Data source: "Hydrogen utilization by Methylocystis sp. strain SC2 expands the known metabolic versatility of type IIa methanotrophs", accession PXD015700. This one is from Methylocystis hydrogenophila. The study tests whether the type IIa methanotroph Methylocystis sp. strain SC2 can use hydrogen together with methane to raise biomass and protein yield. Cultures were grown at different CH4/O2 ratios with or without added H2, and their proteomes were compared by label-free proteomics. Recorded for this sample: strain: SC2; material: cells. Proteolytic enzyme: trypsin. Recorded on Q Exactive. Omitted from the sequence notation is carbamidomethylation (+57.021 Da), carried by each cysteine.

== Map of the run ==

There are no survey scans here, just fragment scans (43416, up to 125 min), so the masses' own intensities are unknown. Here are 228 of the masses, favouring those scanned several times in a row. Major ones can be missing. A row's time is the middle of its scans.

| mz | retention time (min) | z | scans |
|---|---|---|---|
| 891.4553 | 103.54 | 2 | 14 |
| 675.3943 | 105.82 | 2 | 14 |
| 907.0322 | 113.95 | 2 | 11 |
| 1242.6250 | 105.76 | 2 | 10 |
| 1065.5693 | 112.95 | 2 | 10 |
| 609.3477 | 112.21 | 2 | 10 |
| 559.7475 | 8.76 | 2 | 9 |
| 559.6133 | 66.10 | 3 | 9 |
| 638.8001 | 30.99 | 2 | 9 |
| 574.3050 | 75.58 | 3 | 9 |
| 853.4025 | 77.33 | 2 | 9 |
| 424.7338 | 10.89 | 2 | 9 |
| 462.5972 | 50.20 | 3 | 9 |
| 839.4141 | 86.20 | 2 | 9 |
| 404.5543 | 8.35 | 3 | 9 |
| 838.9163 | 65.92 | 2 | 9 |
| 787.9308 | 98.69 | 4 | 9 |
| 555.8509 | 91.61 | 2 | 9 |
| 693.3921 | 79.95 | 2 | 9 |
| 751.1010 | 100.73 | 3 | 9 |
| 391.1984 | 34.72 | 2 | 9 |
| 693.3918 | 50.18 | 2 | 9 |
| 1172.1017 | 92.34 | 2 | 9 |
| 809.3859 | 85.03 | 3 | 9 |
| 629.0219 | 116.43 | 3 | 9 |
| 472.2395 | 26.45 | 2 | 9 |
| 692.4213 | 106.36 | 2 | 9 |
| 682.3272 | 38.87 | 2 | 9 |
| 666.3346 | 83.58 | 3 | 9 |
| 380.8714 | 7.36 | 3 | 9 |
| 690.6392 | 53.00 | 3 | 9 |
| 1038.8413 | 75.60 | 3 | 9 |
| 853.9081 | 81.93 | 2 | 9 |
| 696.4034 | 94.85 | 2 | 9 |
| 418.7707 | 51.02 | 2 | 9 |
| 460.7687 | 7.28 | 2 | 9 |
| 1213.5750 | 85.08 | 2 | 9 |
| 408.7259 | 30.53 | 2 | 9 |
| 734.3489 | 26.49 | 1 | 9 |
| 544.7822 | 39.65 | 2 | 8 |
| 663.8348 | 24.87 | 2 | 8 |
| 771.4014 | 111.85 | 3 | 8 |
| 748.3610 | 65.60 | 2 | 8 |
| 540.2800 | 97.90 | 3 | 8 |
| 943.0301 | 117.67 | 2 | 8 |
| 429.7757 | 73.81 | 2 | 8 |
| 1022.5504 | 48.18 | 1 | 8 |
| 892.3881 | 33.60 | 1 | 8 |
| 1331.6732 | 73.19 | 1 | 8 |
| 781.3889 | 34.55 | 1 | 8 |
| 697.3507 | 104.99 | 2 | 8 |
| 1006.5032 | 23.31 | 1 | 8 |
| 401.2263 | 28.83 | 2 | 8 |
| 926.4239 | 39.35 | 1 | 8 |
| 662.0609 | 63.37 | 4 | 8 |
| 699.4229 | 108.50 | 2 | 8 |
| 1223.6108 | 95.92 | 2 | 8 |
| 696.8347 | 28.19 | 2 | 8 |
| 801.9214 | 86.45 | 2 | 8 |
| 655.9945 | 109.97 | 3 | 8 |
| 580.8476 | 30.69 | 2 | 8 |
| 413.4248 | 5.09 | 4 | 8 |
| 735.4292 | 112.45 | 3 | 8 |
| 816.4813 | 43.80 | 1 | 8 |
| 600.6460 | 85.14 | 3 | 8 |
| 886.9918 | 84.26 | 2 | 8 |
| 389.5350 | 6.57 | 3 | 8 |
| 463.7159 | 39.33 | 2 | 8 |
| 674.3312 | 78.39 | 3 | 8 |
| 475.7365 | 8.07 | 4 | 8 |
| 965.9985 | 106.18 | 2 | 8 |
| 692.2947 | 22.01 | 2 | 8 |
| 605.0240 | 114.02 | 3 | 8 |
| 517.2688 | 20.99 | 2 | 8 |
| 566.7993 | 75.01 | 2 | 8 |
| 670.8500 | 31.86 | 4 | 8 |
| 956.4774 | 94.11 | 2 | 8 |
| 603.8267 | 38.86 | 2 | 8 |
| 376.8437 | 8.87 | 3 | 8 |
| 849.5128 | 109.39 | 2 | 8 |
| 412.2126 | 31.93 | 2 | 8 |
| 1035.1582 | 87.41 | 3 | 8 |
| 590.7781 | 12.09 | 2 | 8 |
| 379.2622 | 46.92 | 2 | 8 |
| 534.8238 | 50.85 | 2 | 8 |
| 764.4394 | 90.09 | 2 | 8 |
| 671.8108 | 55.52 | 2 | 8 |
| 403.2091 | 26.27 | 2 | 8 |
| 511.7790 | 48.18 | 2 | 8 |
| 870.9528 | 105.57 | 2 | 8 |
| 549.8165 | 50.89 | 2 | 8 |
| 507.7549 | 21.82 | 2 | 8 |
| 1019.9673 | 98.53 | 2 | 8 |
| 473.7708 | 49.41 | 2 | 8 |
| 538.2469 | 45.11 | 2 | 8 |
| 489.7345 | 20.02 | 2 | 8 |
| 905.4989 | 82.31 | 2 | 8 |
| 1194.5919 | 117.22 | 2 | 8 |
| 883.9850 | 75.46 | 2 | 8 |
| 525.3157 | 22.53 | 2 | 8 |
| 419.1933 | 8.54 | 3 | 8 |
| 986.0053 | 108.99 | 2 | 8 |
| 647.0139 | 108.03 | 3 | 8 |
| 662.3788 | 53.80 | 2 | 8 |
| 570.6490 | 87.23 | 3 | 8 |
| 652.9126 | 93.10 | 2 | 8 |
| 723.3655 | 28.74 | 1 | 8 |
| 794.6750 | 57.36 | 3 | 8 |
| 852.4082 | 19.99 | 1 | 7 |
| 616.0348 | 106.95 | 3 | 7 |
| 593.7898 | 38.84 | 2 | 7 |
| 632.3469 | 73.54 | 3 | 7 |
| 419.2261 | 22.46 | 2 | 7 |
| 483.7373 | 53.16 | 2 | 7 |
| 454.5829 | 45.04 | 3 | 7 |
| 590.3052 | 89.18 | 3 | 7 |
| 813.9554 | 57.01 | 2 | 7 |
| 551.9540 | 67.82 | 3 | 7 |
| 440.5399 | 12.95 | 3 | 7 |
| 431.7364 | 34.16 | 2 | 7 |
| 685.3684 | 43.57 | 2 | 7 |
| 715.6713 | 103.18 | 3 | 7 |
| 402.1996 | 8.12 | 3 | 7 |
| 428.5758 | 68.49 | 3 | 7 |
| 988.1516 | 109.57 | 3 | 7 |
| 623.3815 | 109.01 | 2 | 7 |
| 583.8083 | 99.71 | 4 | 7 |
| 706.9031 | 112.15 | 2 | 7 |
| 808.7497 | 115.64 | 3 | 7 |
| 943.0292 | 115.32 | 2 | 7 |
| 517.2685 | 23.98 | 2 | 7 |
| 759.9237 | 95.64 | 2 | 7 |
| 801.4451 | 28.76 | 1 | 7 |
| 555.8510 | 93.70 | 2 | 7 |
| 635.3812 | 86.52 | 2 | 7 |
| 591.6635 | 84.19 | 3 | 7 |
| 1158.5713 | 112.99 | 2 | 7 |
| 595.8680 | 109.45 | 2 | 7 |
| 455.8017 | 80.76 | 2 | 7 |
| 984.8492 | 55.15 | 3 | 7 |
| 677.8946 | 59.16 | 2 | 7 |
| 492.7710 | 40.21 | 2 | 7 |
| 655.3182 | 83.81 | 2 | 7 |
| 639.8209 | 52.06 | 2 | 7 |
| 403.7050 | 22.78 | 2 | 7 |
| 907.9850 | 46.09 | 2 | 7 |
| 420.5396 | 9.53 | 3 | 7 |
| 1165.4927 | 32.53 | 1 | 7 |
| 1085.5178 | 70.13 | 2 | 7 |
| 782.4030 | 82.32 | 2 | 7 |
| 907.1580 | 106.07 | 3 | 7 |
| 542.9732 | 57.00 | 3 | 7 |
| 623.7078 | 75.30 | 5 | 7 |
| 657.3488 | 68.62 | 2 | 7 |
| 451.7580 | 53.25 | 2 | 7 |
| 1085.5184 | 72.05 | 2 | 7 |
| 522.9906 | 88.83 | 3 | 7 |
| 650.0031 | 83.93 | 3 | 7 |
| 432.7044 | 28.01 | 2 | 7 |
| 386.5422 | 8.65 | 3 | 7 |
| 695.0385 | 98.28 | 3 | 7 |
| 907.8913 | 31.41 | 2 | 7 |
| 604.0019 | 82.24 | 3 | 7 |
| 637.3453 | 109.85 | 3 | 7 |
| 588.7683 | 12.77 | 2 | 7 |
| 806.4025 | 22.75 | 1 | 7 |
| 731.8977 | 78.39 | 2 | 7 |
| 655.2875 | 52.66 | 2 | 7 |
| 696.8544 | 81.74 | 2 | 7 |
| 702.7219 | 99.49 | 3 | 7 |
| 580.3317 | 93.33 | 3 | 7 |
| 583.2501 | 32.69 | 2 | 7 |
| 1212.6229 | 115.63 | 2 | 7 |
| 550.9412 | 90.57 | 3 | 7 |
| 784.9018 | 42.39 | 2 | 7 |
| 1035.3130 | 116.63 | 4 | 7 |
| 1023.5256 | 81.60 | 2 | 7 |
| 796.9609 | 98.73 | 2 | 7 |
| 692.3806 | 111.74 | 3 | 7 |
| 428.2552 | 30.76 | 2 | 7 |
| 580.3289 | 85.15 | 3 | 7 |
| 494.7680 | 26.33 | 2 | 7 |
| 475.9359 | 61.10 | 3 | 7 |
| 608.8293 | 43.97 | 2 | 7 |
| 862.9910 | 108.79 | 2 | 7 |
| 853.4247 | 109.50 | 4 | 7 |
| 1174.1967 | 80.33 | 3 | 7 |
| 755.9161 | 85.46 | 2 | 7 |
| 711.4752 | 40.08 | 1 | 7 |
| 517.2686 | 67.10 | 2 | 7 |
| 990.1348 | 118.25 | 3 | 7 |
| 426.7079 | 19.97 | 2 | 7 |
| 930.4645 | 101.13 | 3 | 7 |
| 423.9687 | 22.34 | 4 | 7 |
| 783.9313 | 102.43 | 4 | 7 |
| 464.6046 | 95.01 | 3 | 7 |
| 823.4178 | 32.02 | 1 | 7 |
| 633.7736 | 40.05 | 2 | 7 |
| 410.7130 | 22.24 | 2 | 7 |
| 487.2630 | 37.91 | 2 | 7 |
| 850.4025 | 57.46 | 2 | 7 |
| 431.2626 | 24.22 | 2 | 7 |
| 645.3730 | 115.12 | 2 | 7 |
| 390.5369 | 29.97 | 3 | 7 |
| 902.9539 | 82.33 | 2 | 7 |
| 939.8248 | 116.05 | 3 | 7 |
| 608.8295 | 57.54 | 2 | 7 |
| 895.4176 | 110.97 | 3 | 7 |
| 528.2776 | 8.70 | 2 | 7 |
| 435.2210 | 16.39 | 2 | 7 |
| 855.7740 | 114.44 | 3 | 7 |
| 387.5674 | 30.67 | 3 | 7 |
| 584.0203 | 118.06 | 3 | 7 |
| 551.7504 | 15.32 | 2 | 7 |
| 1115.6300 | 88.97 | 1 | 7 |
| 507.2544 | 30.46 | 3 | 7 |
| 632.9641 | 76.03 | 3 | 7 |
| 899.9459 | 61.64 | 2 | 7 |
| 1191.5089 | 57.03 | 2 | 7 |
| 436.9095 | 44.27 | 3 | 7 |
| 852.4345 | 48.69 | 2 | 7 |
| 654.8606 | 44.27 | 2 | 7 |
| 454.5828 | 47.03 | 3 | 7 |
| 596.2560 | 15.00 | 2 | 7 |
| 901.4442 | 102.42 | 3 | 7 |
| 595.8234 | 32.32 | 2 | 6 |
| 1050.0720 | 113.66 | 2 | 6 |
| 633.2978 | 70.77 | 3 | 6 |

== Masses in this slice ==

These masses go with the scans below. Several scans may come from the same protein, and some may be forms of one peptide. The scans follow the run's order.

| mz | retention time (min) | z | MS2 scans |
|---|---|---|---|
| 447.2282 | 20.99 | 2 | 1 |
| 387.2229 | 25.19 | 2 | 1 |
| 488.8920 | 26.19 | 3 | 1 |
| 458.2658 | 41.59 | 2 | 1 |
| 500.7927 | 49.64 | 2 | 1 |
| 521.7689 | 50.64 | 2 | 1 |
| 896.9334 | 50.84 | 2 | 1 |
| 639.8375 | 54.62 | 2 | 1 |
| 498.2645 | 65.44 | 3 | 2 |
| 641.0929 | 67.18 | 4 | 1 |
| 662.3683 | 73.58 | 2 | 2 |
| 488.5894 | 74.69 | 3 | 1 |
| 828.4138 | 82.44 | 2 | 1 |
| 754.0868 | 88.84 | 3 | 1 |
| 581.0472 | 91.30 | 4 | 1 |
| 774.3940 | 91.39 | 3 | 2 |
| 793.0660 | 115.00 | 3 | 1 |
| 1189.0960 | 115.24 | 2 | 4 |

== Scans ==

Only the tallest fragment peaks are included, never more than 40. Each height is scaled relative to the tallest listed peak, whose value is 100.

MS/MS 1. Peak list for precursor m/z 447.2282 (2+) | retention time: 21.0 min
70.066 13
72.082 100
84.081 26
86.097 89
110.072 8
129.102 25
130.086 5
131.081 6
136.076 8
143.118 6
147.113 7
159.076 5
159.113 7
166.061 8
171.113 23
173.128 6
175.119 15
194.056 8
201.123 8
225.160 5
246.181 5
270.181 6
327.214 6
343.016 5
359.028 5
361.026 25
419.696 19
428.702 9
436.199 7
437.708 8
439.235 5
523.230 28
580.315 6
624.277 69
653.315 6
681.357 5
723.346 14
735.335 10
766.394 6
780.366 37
Shortlist:
- LGVTSTCR - 0.99
Interpreted peaks: 175.119 y1 | 436.199 y3 | 523.230 y4 | 624.277 y5 | 723.346 y6 | 780.366 y7 | 171.113 b2 | 270.181 b3 | 143.118 a2 | 173.128 int VT-CO | 201.123 int VT | 72.082 imm V | 86.097 imm L/I

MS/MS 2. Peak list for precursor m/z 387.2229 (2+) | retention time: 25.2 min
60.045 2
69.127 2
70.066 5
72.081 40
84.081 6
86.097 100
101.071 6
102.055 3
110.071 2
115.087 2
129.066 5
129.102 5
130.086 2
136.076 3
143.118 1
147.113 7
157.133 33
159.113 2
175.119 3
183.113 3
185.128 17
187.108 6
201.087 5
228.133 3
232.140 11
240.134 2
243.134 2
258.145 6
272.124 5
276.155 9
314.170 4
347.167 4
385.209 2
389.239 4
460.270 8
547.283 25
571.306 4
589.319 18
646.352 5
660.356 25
Shortlist:
- LAEALEK - 0.95
Interpreted peaks: 147.113 y1 | 276.155 y2 | 389.239 y3 | 589.319 y5 | 660.356 y6 | 185.128 b2 | 314.170 b3 | 385.209 b4 | 129.102 y1-H2O | 130.086 y1-NH3 | 258.145 y2-H2O | 571.306 y5-H2O | 157.133 a2 | 201.087 int AE | 243.134 int LE | 272.124 int AEA | 84.081 imm K-NH3 | 86.097 imm L/I | 102.055 imm E
Likely interfering peptide: GAVSLDGR/2 at m/z 387.71, with 129.066 b2 | 175.119 y1 | 228.133 b3 | 232.140 y2 | 347.167 y3 | 547.283 y5 | 646.352 y6

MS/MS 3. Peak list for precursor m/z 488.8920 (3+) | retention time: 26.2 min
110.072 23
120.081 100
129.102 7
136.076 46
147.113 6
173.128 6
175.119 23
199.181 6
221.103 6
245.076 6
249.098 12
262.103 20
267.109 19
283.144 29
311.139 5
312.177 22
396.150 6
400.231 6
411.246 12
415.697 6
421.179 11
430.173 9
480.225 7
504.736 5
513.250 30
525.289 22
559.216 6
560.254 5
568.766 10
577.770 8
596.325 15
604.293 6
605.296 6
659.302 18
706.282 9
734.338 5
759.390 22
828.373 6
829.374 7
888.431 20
Shortlist:
- FYEHEYANVHR - 0.99
Interpreted peaks: 175.119 y1 | 312.177 y2 | 411.246 y3 | 525.289 y4 | 596.325 y5 | 759.390 y6 | 888.431 y7 | 513.250 y8^2 | 577.770 y9^2 | 659.302 y10^2 | 311.139 b2 | 706.282 b5 | 504.736 y8-NH3^2 | 568.766 y9-H2O^2 | 283.144 a2 | 249.098 int EH-H2O | 267.109 int EH | 396.150 int EHE | 430.173 int YEH | 559.216 int YEHE | 110.072 imm H | 120.081 imm F | 136.076 imm Y

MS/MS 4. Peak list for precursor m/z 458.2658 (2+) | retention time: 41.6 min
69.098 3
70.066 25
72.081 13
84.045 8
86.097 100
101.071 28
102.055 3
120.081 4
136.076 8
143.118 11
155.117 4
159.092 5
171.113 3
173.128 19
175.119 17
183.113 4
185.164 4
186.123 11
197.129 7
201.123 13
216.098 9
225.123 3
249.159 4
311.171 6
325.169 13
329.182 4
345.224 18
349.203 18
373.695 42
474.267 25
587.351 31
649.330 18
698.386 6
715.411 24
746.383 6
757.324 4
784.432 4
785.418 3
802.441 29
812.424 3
Shortlist:
- LSQIEGLR - 0.99
Interpreted peaks: 175.119 y1 | 345.224 y3 | 474.267 y4 | 587.351 y5 | 715.411 y6 | 802.441 y7 | 201.123 b2 | 329.182 b3 | 698.386 y6-NH3 | 349.203 y6-H2O^2 | 784.432 y7-H2O | 785.418 y7-NH3 | 183.113 b2-H2O | 311.171 b3-H2O | 173.128 a2 | 143.118 int GL-CO | 171.113 int GL | 216.098 int SQ | 84.045 imm E-H2O | 86.097 imm L/I | 101.071 imm Q | 102.055 imm E

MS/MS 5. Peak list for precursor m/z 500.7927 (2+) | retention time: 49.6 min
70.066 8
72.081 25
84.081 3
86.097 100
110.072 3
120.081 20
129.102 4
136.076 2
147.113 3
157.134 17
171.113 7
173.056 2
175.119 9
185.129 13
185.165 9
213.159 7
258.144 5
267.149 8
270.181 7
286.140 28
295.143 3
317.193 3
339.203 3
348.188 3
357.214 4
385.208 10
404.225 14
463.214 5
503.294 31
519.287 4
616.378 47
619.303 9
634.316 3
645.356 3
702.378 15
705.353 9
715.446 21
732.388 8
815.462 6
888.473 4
Shortlist:
- LAEALEKAR - 0.40
Interpreted peaks: 175.119 y1 | 503.294 y4 | 616.378 y5 | 185.129 b2 | 385.208 b4 | 157.134 a2 | 357.214 a4 | 258.144 int EK | 84.081 imm K-NH3 | 86.097 imm L/I

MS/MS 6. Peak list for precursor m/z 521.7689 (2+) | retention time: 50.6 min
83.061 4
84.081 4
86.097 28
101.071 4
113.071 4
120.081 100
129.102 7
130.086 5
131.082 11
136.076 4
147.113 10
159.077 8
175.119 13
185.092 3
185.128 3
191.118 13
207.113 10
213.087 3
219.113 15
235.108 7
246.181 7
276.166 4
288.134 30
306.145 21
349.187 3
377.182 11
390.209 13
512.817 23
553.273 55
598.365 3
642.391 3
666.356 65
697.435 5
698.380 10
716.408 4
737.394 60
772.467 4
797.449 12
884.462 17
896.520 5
Shortlist:
- ASFALYNTR - 0.99
Interpreted peaks: 175.119 y1 | 276.166 y2 | 390.209 y3 | 553.273 y4 | 666.356 y5 | 737.394 y6 | 884.462 y7 | 159.077 b2 | 306.145 b3 | 377.182 b4 | 288.134 b3-H2O | 131.082 a2 | 349.187 a4 | 185.128 int AL | 191.118 int FA-CO | 207.113 int SF-CO | 219.113 int FA | 235.108 int SF | 86.097 imm L/I | 120.081 imm F | 136.076 imm Y

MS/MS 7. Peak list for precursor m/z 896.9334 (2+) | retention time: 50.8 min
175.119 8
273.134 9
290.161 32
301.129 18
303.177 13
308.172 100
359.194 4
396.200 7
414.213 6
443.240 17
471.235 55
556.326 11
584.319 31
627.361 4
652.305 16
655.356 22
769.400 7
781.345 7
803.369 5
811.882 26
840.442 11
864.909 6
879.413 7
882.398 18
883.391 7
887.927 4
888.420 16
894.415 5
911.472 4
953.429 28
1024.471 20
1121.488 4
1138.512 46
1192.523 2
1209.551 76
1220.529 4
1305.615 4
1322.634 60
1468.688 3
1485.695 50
Shortlist:
- GLHYLANAATEGYEGAR - 0.99
Interpreted peaks: 175.119 y1 | 303.177 y3 | 652.305 y6 | 781.345 y7 | 882.398 y8 | 953.429 y9 | 1024.471 y10 | 1138.512 y11 | 1209.551 y12 | 1322.634 y13 | 1485.695 y14 | 811.882 y15^2 | 308.172 b3 | 471.235 b4 | 584.319 b5 | 655.356 b6 | 769.400 b7 | 840.442 b8 | 911.472 b9 | 414.213 y4-H2O | 1121.488 y11-NH3 | 1192.523 y12-NH3 | 1305.615 y13-NH3 | 803.369 y15-NH3^2 | 290.161 b3-H2O | 443.240 a4 | 556.326 a5 | 627.361 a6 | 887.927 prec-H2O^2 | 888.420 prec-NH3^2 | 273.134 int HY-CO | 301.129 int HY

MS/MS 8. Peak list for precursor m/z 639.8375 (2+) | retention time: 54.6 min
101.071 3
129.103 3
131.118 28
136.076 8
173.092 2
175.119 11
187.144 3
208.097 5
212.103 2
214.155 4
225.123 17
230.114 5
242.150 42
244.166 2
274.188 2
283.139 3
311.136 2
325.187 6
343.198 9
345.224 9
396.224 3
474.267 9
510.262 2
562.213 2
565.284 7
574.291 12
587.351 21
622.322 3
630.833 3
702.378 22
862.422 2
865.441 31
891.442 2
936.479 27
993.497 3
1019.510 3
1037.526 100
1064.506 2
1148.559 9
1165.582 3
Shortlist:
- IQTAYDIEAVR - 0.99
Interpreted peaks: 175.119 y1 | 274.188 y2 | 345.224 y3 | 474.267 y4 | 587.351 y5 | 702.378 y6 | 865.441 y7 | 936.479 y8 | 1037.526 y9 | 1165.582 y10 | 242.150 b2 | 343.198 b3 | 1019.510 y9-H2O | 510.262 y9-H2O^2 | 1148.559 y10-NH3 | 574.291 y10-H2O^2 | 225.123 b2-NH3 | 325.187 b3-H2O | 396.224 b4-H2O | 214.155 a2 | 630.833 prec-H2O^2 | 173.092 int TA | 212.103 int QT-H2O | 230.114 int QT | 101.071 imm Q | 136.076 imm Y

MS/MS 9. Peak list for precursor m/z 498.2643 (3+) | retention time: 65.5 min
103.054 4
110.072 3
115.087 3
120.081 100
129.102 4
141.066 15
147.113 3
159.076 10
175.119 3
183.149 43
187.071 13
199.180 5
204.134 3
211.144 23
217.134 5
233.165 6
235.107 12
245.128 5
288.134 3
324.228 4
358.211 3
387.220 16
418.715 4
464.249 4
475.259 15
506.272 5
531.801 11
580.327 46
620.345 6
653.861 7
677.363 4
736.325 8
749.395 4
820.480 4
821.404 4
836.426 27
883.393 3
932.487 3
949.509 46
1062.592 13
Shortlist:
- ADFPILSERPYGK - 0.99
Interpreted peaks: 147.113 y1 | 204.134 y2 | 464.249 y4 | 620.345 y5 | 749.395 y6 | 836.426 y7 | 418.715 y7^2 | 949.509 y8 | 475.259 y8^2 | 1062.592 y9 | 531.801 y9^2 | 580.327 y10^2 | 387.220 y10^3 | 653.861 y11^2 | 187.071 b2 | 129.102 y1-H2O | 932.487 y8-NH3 | 159.076 a2 | 183.149 int PI-CO | 211.144 int PI | 217.134 int FP-CO | 245.128 int FP | 324.228 int PIL | 358.211 int FPI | 120.081 imm F

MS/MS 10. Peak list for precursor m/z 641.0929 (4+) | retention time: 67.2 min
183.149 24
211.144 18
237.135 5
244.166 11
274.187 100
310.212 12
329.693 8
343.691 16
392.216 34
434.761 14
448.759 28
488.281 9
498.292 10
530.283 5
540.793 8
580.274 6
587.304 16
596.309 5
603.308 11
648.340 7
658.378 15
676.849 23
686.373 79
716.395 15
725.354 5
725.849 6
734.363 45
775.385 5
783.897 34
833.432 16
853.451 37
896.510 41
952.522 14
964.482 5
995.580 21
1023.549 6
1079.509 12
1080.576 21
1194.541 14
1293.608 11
Shortlist:
- IAHAHGVPLVVDGSQGAVHLDVDVR - 0.99
Interpreted peaks: 274.187 y2 | 488.281 y4 | 603.308 y5 | 716.395 y6 | 853.451 y7 | 952.522 y8 | 1023.549 y9 | 1080.576 y10 | 540.793 y10^2 | 648.340 y12^2 | 676.849 y13^2 | 734.363 y14^2 | 783.897 y15^2 | 833.432 y16^2 | 530.283 b5 | 587.304 b6 | 686.373 b7 | 343.691 b7^2 | 392.216 b8^2 | 896.510 b9 | 448.759 b9^2 | 995.580 b10 | 498.292 b10^2 | 596.309 y11-NH3^2 | 725.354 y14-H2O^2 | 725.849 y14-NH3^2 | 775.385 y15-NH3^2 | 658.378 a7 | 183.149 int PL-CO | 211.144 int PL | 237.135 int VH | 310.212 int VPL

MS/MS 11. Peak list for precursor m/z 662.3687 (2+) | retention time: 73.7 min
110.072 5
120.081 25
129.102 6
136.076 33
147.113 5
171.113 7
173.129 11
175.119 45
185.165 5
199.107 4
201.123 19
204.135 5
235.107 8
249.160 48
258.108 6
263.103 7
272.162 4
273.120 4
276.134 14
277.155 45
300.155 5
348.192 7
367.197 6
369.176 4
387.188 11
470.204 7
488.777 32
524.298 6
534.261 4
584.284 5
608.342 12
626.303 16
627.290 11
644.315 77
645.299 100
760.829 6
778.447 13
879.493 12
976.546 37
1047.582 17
Shortlist:
- LYAPTGIGALYGK - 0.99
Interpreted peaks: 147.113 y1 | 204.135 y2 | 367.197 y3 | 608.342 y6 | 778.447 y8 | 879.493 y9 | 976.546 y10 | 488.777 y10^2 | 1047.582 y11 | 524.298 y11^2 | 277.155 b2 | 348.192 b3 | 129.102 y1-H2O | 249.160 a2 | 171.113 int GI | 199.107 int PT | 235.107 int YA | 272.162 int TGI | 136.076 imm Y

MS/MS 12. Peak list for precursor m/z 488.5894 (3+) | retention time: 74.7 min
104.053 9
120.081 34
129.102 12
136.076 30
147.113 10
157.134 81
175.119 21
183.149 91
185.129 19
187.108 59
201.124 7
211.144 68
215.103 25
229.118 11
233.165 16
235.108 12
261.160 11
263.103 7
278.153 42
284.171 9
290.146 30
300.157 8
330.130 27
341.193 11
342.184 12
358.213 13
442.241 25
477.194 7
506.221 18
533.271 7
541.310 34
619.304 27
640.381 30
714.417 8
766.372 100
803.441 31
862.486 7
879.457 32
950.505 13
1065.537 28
Shortlist:
- ALDVDFYVVTGHK - 0.99
Interpreted peaks: 147.113 y1 | 284.171 y2 | 341.193 y3 | 442.241 y4 | 541.310 y5 | 640.381 y6 | 803.441 y7 | 950.505 y8 | 1065.537 y9 | 533.271 y9^2 | 185.129 b2 | 300.157 b3 | 129.102 y1-H2O | 157.134 a2 | 330.130 int DVD | 120.081 imm F | 136.076 imm Y

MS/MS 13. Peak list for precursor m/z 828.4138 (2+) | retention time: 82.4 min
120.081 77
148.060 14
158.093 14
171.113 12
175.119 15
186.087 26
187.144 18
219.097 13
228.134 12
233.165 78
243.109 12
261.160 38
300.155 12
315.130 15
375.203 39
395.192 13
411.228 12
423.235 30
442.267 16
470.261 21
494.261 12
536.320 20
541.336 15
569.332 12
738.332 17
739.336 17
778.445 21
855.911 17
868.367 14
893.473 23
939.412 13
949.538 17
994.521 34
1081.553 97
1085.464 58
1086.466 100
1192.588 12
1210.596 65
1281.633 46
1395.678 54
Shortlist:
- FLNAESTDEIIFTR - 0.99
Interpreted peaks: 175.119 y1 | 423.235 y3 | 536.320 y4 | 778.445 y6 | 893.473 y7 | 994.521 y8 | 1081.553 y9 | 1210.596 y10 | 1281.633 y11 | 1395.678 y12 | 261.160 b2 | 375.203 b3 | 158.093 y1-NH3 | 1192.588 y10-H2O | 233.165 a2 | 186.087 int NA | 228.134 int LN | 315.130 int NAE | 120.081 imm F
Likely interfering peptide: GLEGLVPPAEVEDEAE/2 at m/z 827.40, with 148.060 y1 | 171.113 b2 | 219.097 y2 | 300.155 b3 | 470.261 b5 | 569.332 b6 | 1085.464 y10

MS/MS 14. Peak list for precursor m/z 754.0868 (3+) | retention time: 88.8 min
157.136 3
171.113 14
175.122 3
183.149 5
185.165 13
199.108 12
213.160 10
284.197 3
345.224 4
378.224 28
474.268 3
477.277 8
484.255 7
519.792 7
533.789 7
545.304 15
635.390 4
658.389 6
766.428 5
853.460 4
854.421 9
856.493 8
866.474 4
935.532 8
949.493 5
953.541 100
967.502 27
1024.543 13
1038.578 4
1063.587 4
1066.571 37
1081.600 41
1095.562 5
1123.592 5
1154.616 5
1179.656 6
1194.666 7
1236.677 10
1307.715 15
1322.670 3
Shortlist:
- IVALTHMSNVLGAPTPIAEVAR - 0.99
Interpreted peaks: 175.122 y1 | 345.224 y3 | 474.268 y4 | 545.304 y5 | 658.389 y6 | 378.224 y7^2 | 856.493 y8 | 953.541 y9 | 477.277 y9^2 | 1081.600 y11 | 1024.543 y20^2 | 213.160 b2 | 284.197 b3 | 635.390 b6 | 766.428 b7 | 853.460 b8 | 967.502 b9 | 484.255 b9^2 | 1066.571 b10 | 533.789 b10^2 | 1179.656 b11 | 1236.677 b12 | 1307.715 b13 | 935.532 y9-H2O | 1063.587 y11-H2O | 949.493 b9-H2O | 185.165 a2 | 1038.578 a10 | 171.113 int VA | 199.108 int PT

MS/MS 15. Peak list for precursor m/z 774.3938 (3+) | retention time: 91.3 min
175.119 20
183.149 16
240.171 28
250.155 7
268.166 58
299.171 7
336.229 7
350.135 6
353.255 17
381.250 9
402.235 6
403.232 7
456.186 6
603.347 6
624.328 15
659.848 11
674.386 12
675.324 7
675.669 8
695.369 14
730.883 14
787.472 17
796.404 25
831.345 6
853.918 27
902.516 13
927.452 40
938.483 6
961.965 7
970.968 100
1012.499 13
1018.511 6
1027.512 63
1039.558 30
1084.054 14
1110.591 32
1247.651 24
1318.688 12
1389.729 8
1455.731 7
Shortlist:
- GPILSFDMAAAHAHDIATVIDR - 0.99
Interpreted peaks: 175.119 y1 | 403.232 y3 | 603.347 y5 | 674.386 y6 | 787.472 y7 | 1039.558 y9 | 1110.591 y10 | 1247.651 y11 | 624.328 y11^2 | 1318.688 y12 | 659.848 y12^2 | 1389.729 y13 | 695.369 y13^2 | 730.883 y14^2 | 796.404 y15^2 | 853.918 y16^2 | 927.452 y17^2 | 970.968 y18^2 | 1027.512 y19^2 | 1084.054 y20^2 | 268.166 b3 | 381.250 b4 | 961.965 y18-H2O^2 | 1018.511 y19-H2O^2 | 250.155 b3-H2O | 240.171 a3 | 353.255 a4 | 350.135 int SFD

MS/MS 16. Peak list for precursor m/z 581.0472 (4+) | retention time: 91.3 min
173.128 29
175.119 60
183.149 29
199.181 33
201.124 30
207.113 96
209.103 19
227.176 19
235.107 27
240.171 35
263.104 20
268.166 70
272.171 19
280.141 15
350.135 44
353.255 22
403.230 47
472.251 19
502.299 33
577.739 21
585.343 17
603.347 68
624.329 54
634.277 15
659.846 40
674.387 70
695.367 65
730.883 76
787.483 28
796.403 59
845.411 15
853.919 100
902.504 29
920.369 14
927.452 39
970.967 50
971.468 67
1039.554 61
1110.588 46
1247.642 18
The same neutral mass as scan 15, in a different charge state and at about the same time. The peaks in common include that scan's y11^2, y12^2, y13^2, y14^2, y15^2, y16^2, y17^2 and y18^2.
Shortlist:
- GPILSFDMAAAHAHDIATVIDR - 0.99
Interpreted peaks: 175.119 y1 | 403.230 y3 | 502.299 y4 | 603.347 y5 | 674.387 y6 | 1039.554 y9 | 1110.588 y10 | 1247.642 y11 | 624.329 y11^2 | 659.846 y12^2 | 695.367 y13^2 | 730.883 y14^2 | 796.403 y15^2 | 853.919 y16^2 | 927.452 y17^2 | 970.967 y18^2 | 268.166 b3 | 845.411 y16-NH3^2 | 240.171 a3 | 173.128 int LS-CO | 199.181 int IL-CO | 201.124 int LS | 207.113 int SF-CO | 209.103 int AH | 227.176 int IL | 235.107 int SF | 263.104 int FD | 280.141 int AAH | 350.135 int SFD | 971.468 y18^2 iso1

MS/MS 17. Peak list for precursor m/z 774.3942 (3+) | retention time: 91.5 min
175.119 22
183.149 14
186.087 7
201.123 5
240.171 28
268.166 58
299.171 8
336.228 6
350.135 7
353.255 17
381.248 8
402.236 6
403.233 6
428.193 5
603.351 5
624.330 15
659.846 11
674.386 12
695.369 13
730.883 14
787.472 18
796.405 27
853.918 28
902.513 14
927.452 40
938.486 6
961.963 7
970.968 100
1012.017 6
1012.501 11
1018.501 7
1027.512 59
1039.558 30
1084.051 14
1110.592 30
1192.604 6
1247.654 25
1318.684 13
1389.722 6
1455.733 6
The same neutral mass as scan 16, in a different charge state and at about the same time. The peaks in common include that scan's y11^2, y12^2, y13^2, y14^2, y15^2, y16^2, y17^2 and y18^2.
Shortlist:
- GPILSFDMAAAHAHDIATVIDR - 0.99
Interpreted peaks: 175.119 y1 | 403.233 y3 | 603.351 y5 | 674.386 y6 | 787.472 y7 | 1039.558 y9 | 1110.592 y10 | 1247.654 y11 | 624.330 y11^2 | 1318.684 y12 | 659.846 y12^2 | 1389.722 y13 | 695.369 y13^2 | 730.883 y14^2 | 796.405 y15^2 | 853.918 y16^2 | 927.452 y17^2 | 970.968 y18^2 | 1027.512 y19^2 | 1084.051 y20^2 | 268.166 b3 | 381.248 b4 | 961.963 y18-H2O^2 | 1018.501 y19-H2O^2 | 240.171 a3 | 353.255 a4 | 201.123 int LS | 350.135 int SFD

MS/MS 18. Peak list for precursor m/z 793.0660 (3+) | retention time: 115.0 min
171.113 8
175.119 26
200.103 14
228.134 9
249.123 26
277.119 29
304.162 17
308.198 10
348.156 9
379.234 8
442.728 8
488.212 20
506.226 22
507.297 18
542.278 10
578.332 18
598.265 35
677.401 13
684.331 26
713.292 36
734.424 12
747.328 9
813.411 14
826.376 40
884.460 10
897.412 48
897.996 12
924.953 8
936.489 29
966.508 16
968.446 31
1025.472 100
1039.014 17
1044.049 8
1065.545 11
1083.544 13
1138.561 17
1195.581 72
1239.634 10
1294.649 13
Shortlist:
- FEAGTPPIAQAVGLGAALDYMER - 0.99
Interpreted peaks: 175.119 y1 | 304.162 y2 | 598.265 y4 | 713.292 y5 | 826.376 y6 | 897.412 y7 | 968.446 y8 | 1025.472 y9 | 1138.561 y10 | 1195.581 y11 | 1294.649 y12 | 936.489 y18^2 | 277.119 b2 | 348.156 b3 | 506.226 b5 | 813.411 b8 | 884.460 b9 | 1083.544 b11 | 1239.634 b13 | 488.212 b5-H2O | 1065.545 b11-H2O | 249.123 a2 | 171.113 int AV | 200.103 int AQ | 228.134 int AVG | 308.198 int PPI | 379.234 int PPIA | 578.332 int PPIAQA

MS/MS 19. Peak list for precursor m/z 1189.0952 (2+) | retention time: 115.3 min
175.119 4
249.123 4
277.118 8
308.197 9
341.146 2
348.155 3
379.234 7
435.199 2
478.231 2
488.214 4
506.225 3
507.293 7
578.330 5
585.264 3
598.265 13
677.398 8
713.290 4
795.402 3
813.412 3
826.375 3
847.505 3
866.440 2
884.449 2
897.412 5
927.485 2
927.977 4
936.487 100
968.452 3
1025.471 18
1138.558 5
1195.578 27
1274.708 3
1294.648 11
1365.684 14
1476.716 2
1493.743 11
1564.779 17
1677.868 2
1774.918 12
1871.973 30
The same neutral mass as scan 18, at another charge and at about the same time. Shared peaks include scan 18's y6, y7, y8, y9, y10, y11, y12 and y18^2.
Shortlist:
- FEAGTPPIAQAVGLGAALDYMER - 0.99
Interpreted peaks: 175.119 y1 | 435.199 y3 | 598.265 y4 | 713.290 y5 | 826.375 y6 | 897.412 y7 | 968.452 y8 | 1025.471 y9 | 1138.558 y10 | 1195.578 y11 | 1294.648 y12 | 1365.684 y13 | 1493.743 y14 | 1564.779 y15 | 1677.868 y16 | 1774.918 y17 | 1871.973 y18 | 936.487 y18^2 | 277.118 b2 | 348.155 b3 | 506.225 b5 | 813.412 b8 | 884.449 b9 | 1476.716 y14-NH3 | 927.485 y18-H2O^2 | 927.977 y18-NH3^2 | 488.214 b5-H2O | 585.264 b6-H2O | 795.402 b8-H2O | 866.440 b9-H2O | 249.123 a2 | 478.231 a5 | 308.197 int PPI | 379.234 int PPIA | 507.293 int PPIAQ | 578.330 int PPIAQA

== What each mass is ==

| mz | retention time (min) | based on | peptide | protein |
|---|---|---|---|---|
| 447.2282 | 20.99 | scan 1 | LGVTSTCR | Cysteine desulfurase (A0A3G8M3C7) |
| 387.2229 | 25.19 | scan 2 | LAEALEK | Cysteine desulfurase (A0A3G8M3C7) |
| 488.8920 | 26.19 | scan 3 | FYEHEYANVHR | Cysteine desulfurase (A0A3G8M3C7) |
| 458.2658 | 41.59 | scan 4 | LSQIEGLR | Cysteine desulfurase (A0A3G8M3C7) |
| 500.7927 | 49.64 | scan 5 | LAEALEKAR (only a guess) | Cysteine desulfurase (A0A3G8M3C7), if the peptide is right |
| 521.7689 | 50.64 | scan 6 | ASFALYNTR | Cysteine desulfurase (A0A3G8M3C7) |
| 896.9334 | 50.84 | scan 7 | GLHYLANAATEGYEGAR | Cysteine desulfurase (A0A3G8M3C7) |
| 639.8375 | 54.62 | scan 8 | IQTAYDIEAVR | Cysteine desulfurase (A0A3G8M3C7) |
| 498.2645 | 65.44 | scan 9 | ADFPILSERPYGK | Cysteine desulfurase (A0A3G8M3C7) |
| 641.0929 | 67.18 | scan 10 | IAHAHGVPLVVDGSQGAVHLDVDVR | Cysteine desulfurase (A0A3G8M3C7) |
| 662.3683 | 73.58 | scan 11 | LYAPTGIGALYGK | Cysteine desulfurase (A0A3G8M3C7) |
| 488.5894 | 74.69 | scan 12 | ALDVDFYVVTGHK | Cysteine desulfurase (A0A3G8M3C7) |
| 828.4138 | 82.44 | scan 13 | FLNAESTDEIIFTR | Cysteine desulfurase (A0A3G8M3C7) |
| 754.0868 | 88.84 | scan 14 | IVALTHMSNVLGAPTPIAEVAR | Cysteine desulfurase (A0A3G8M3C7) |
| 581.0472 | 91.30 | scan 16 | GPILSFDMAAAHAHDIATVIDR | Cysteine desulfurase (A0A3G8M3C7) |
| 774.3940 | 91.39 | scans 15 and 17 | GPILSFDMAAAHAHDIATVIDR | Cysteine desulfurase (A0A3G8M3C7) |
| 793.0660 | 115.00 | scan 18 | FEAGTPPIAQAVGLGAALDYMER | Cysteine desulfurase (A0A3G8M3C7) |
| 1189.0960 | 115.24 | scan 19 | FEAGTPPIAQAVGLGAALDYMER | Cysteine desulfurase (A0A3G8M3C7) |

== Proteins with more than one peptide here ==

- Scans 1, 2, 3, 4, 6, 7, 8, 9, 10, 11, 12, 13, 14, 15, 16, 17, 18 and 19: 15 peptides of Cysteine desulfurase (EHO51_06795, A0A3G8M3C7, Methylocystis rosea). These scans cover residues 7-30, 54-81, 87-100, 175-247, 281-303, 324-331, 340-361, 380-396 and 402-408 of its 414 residues. Scan 5 may belong here too.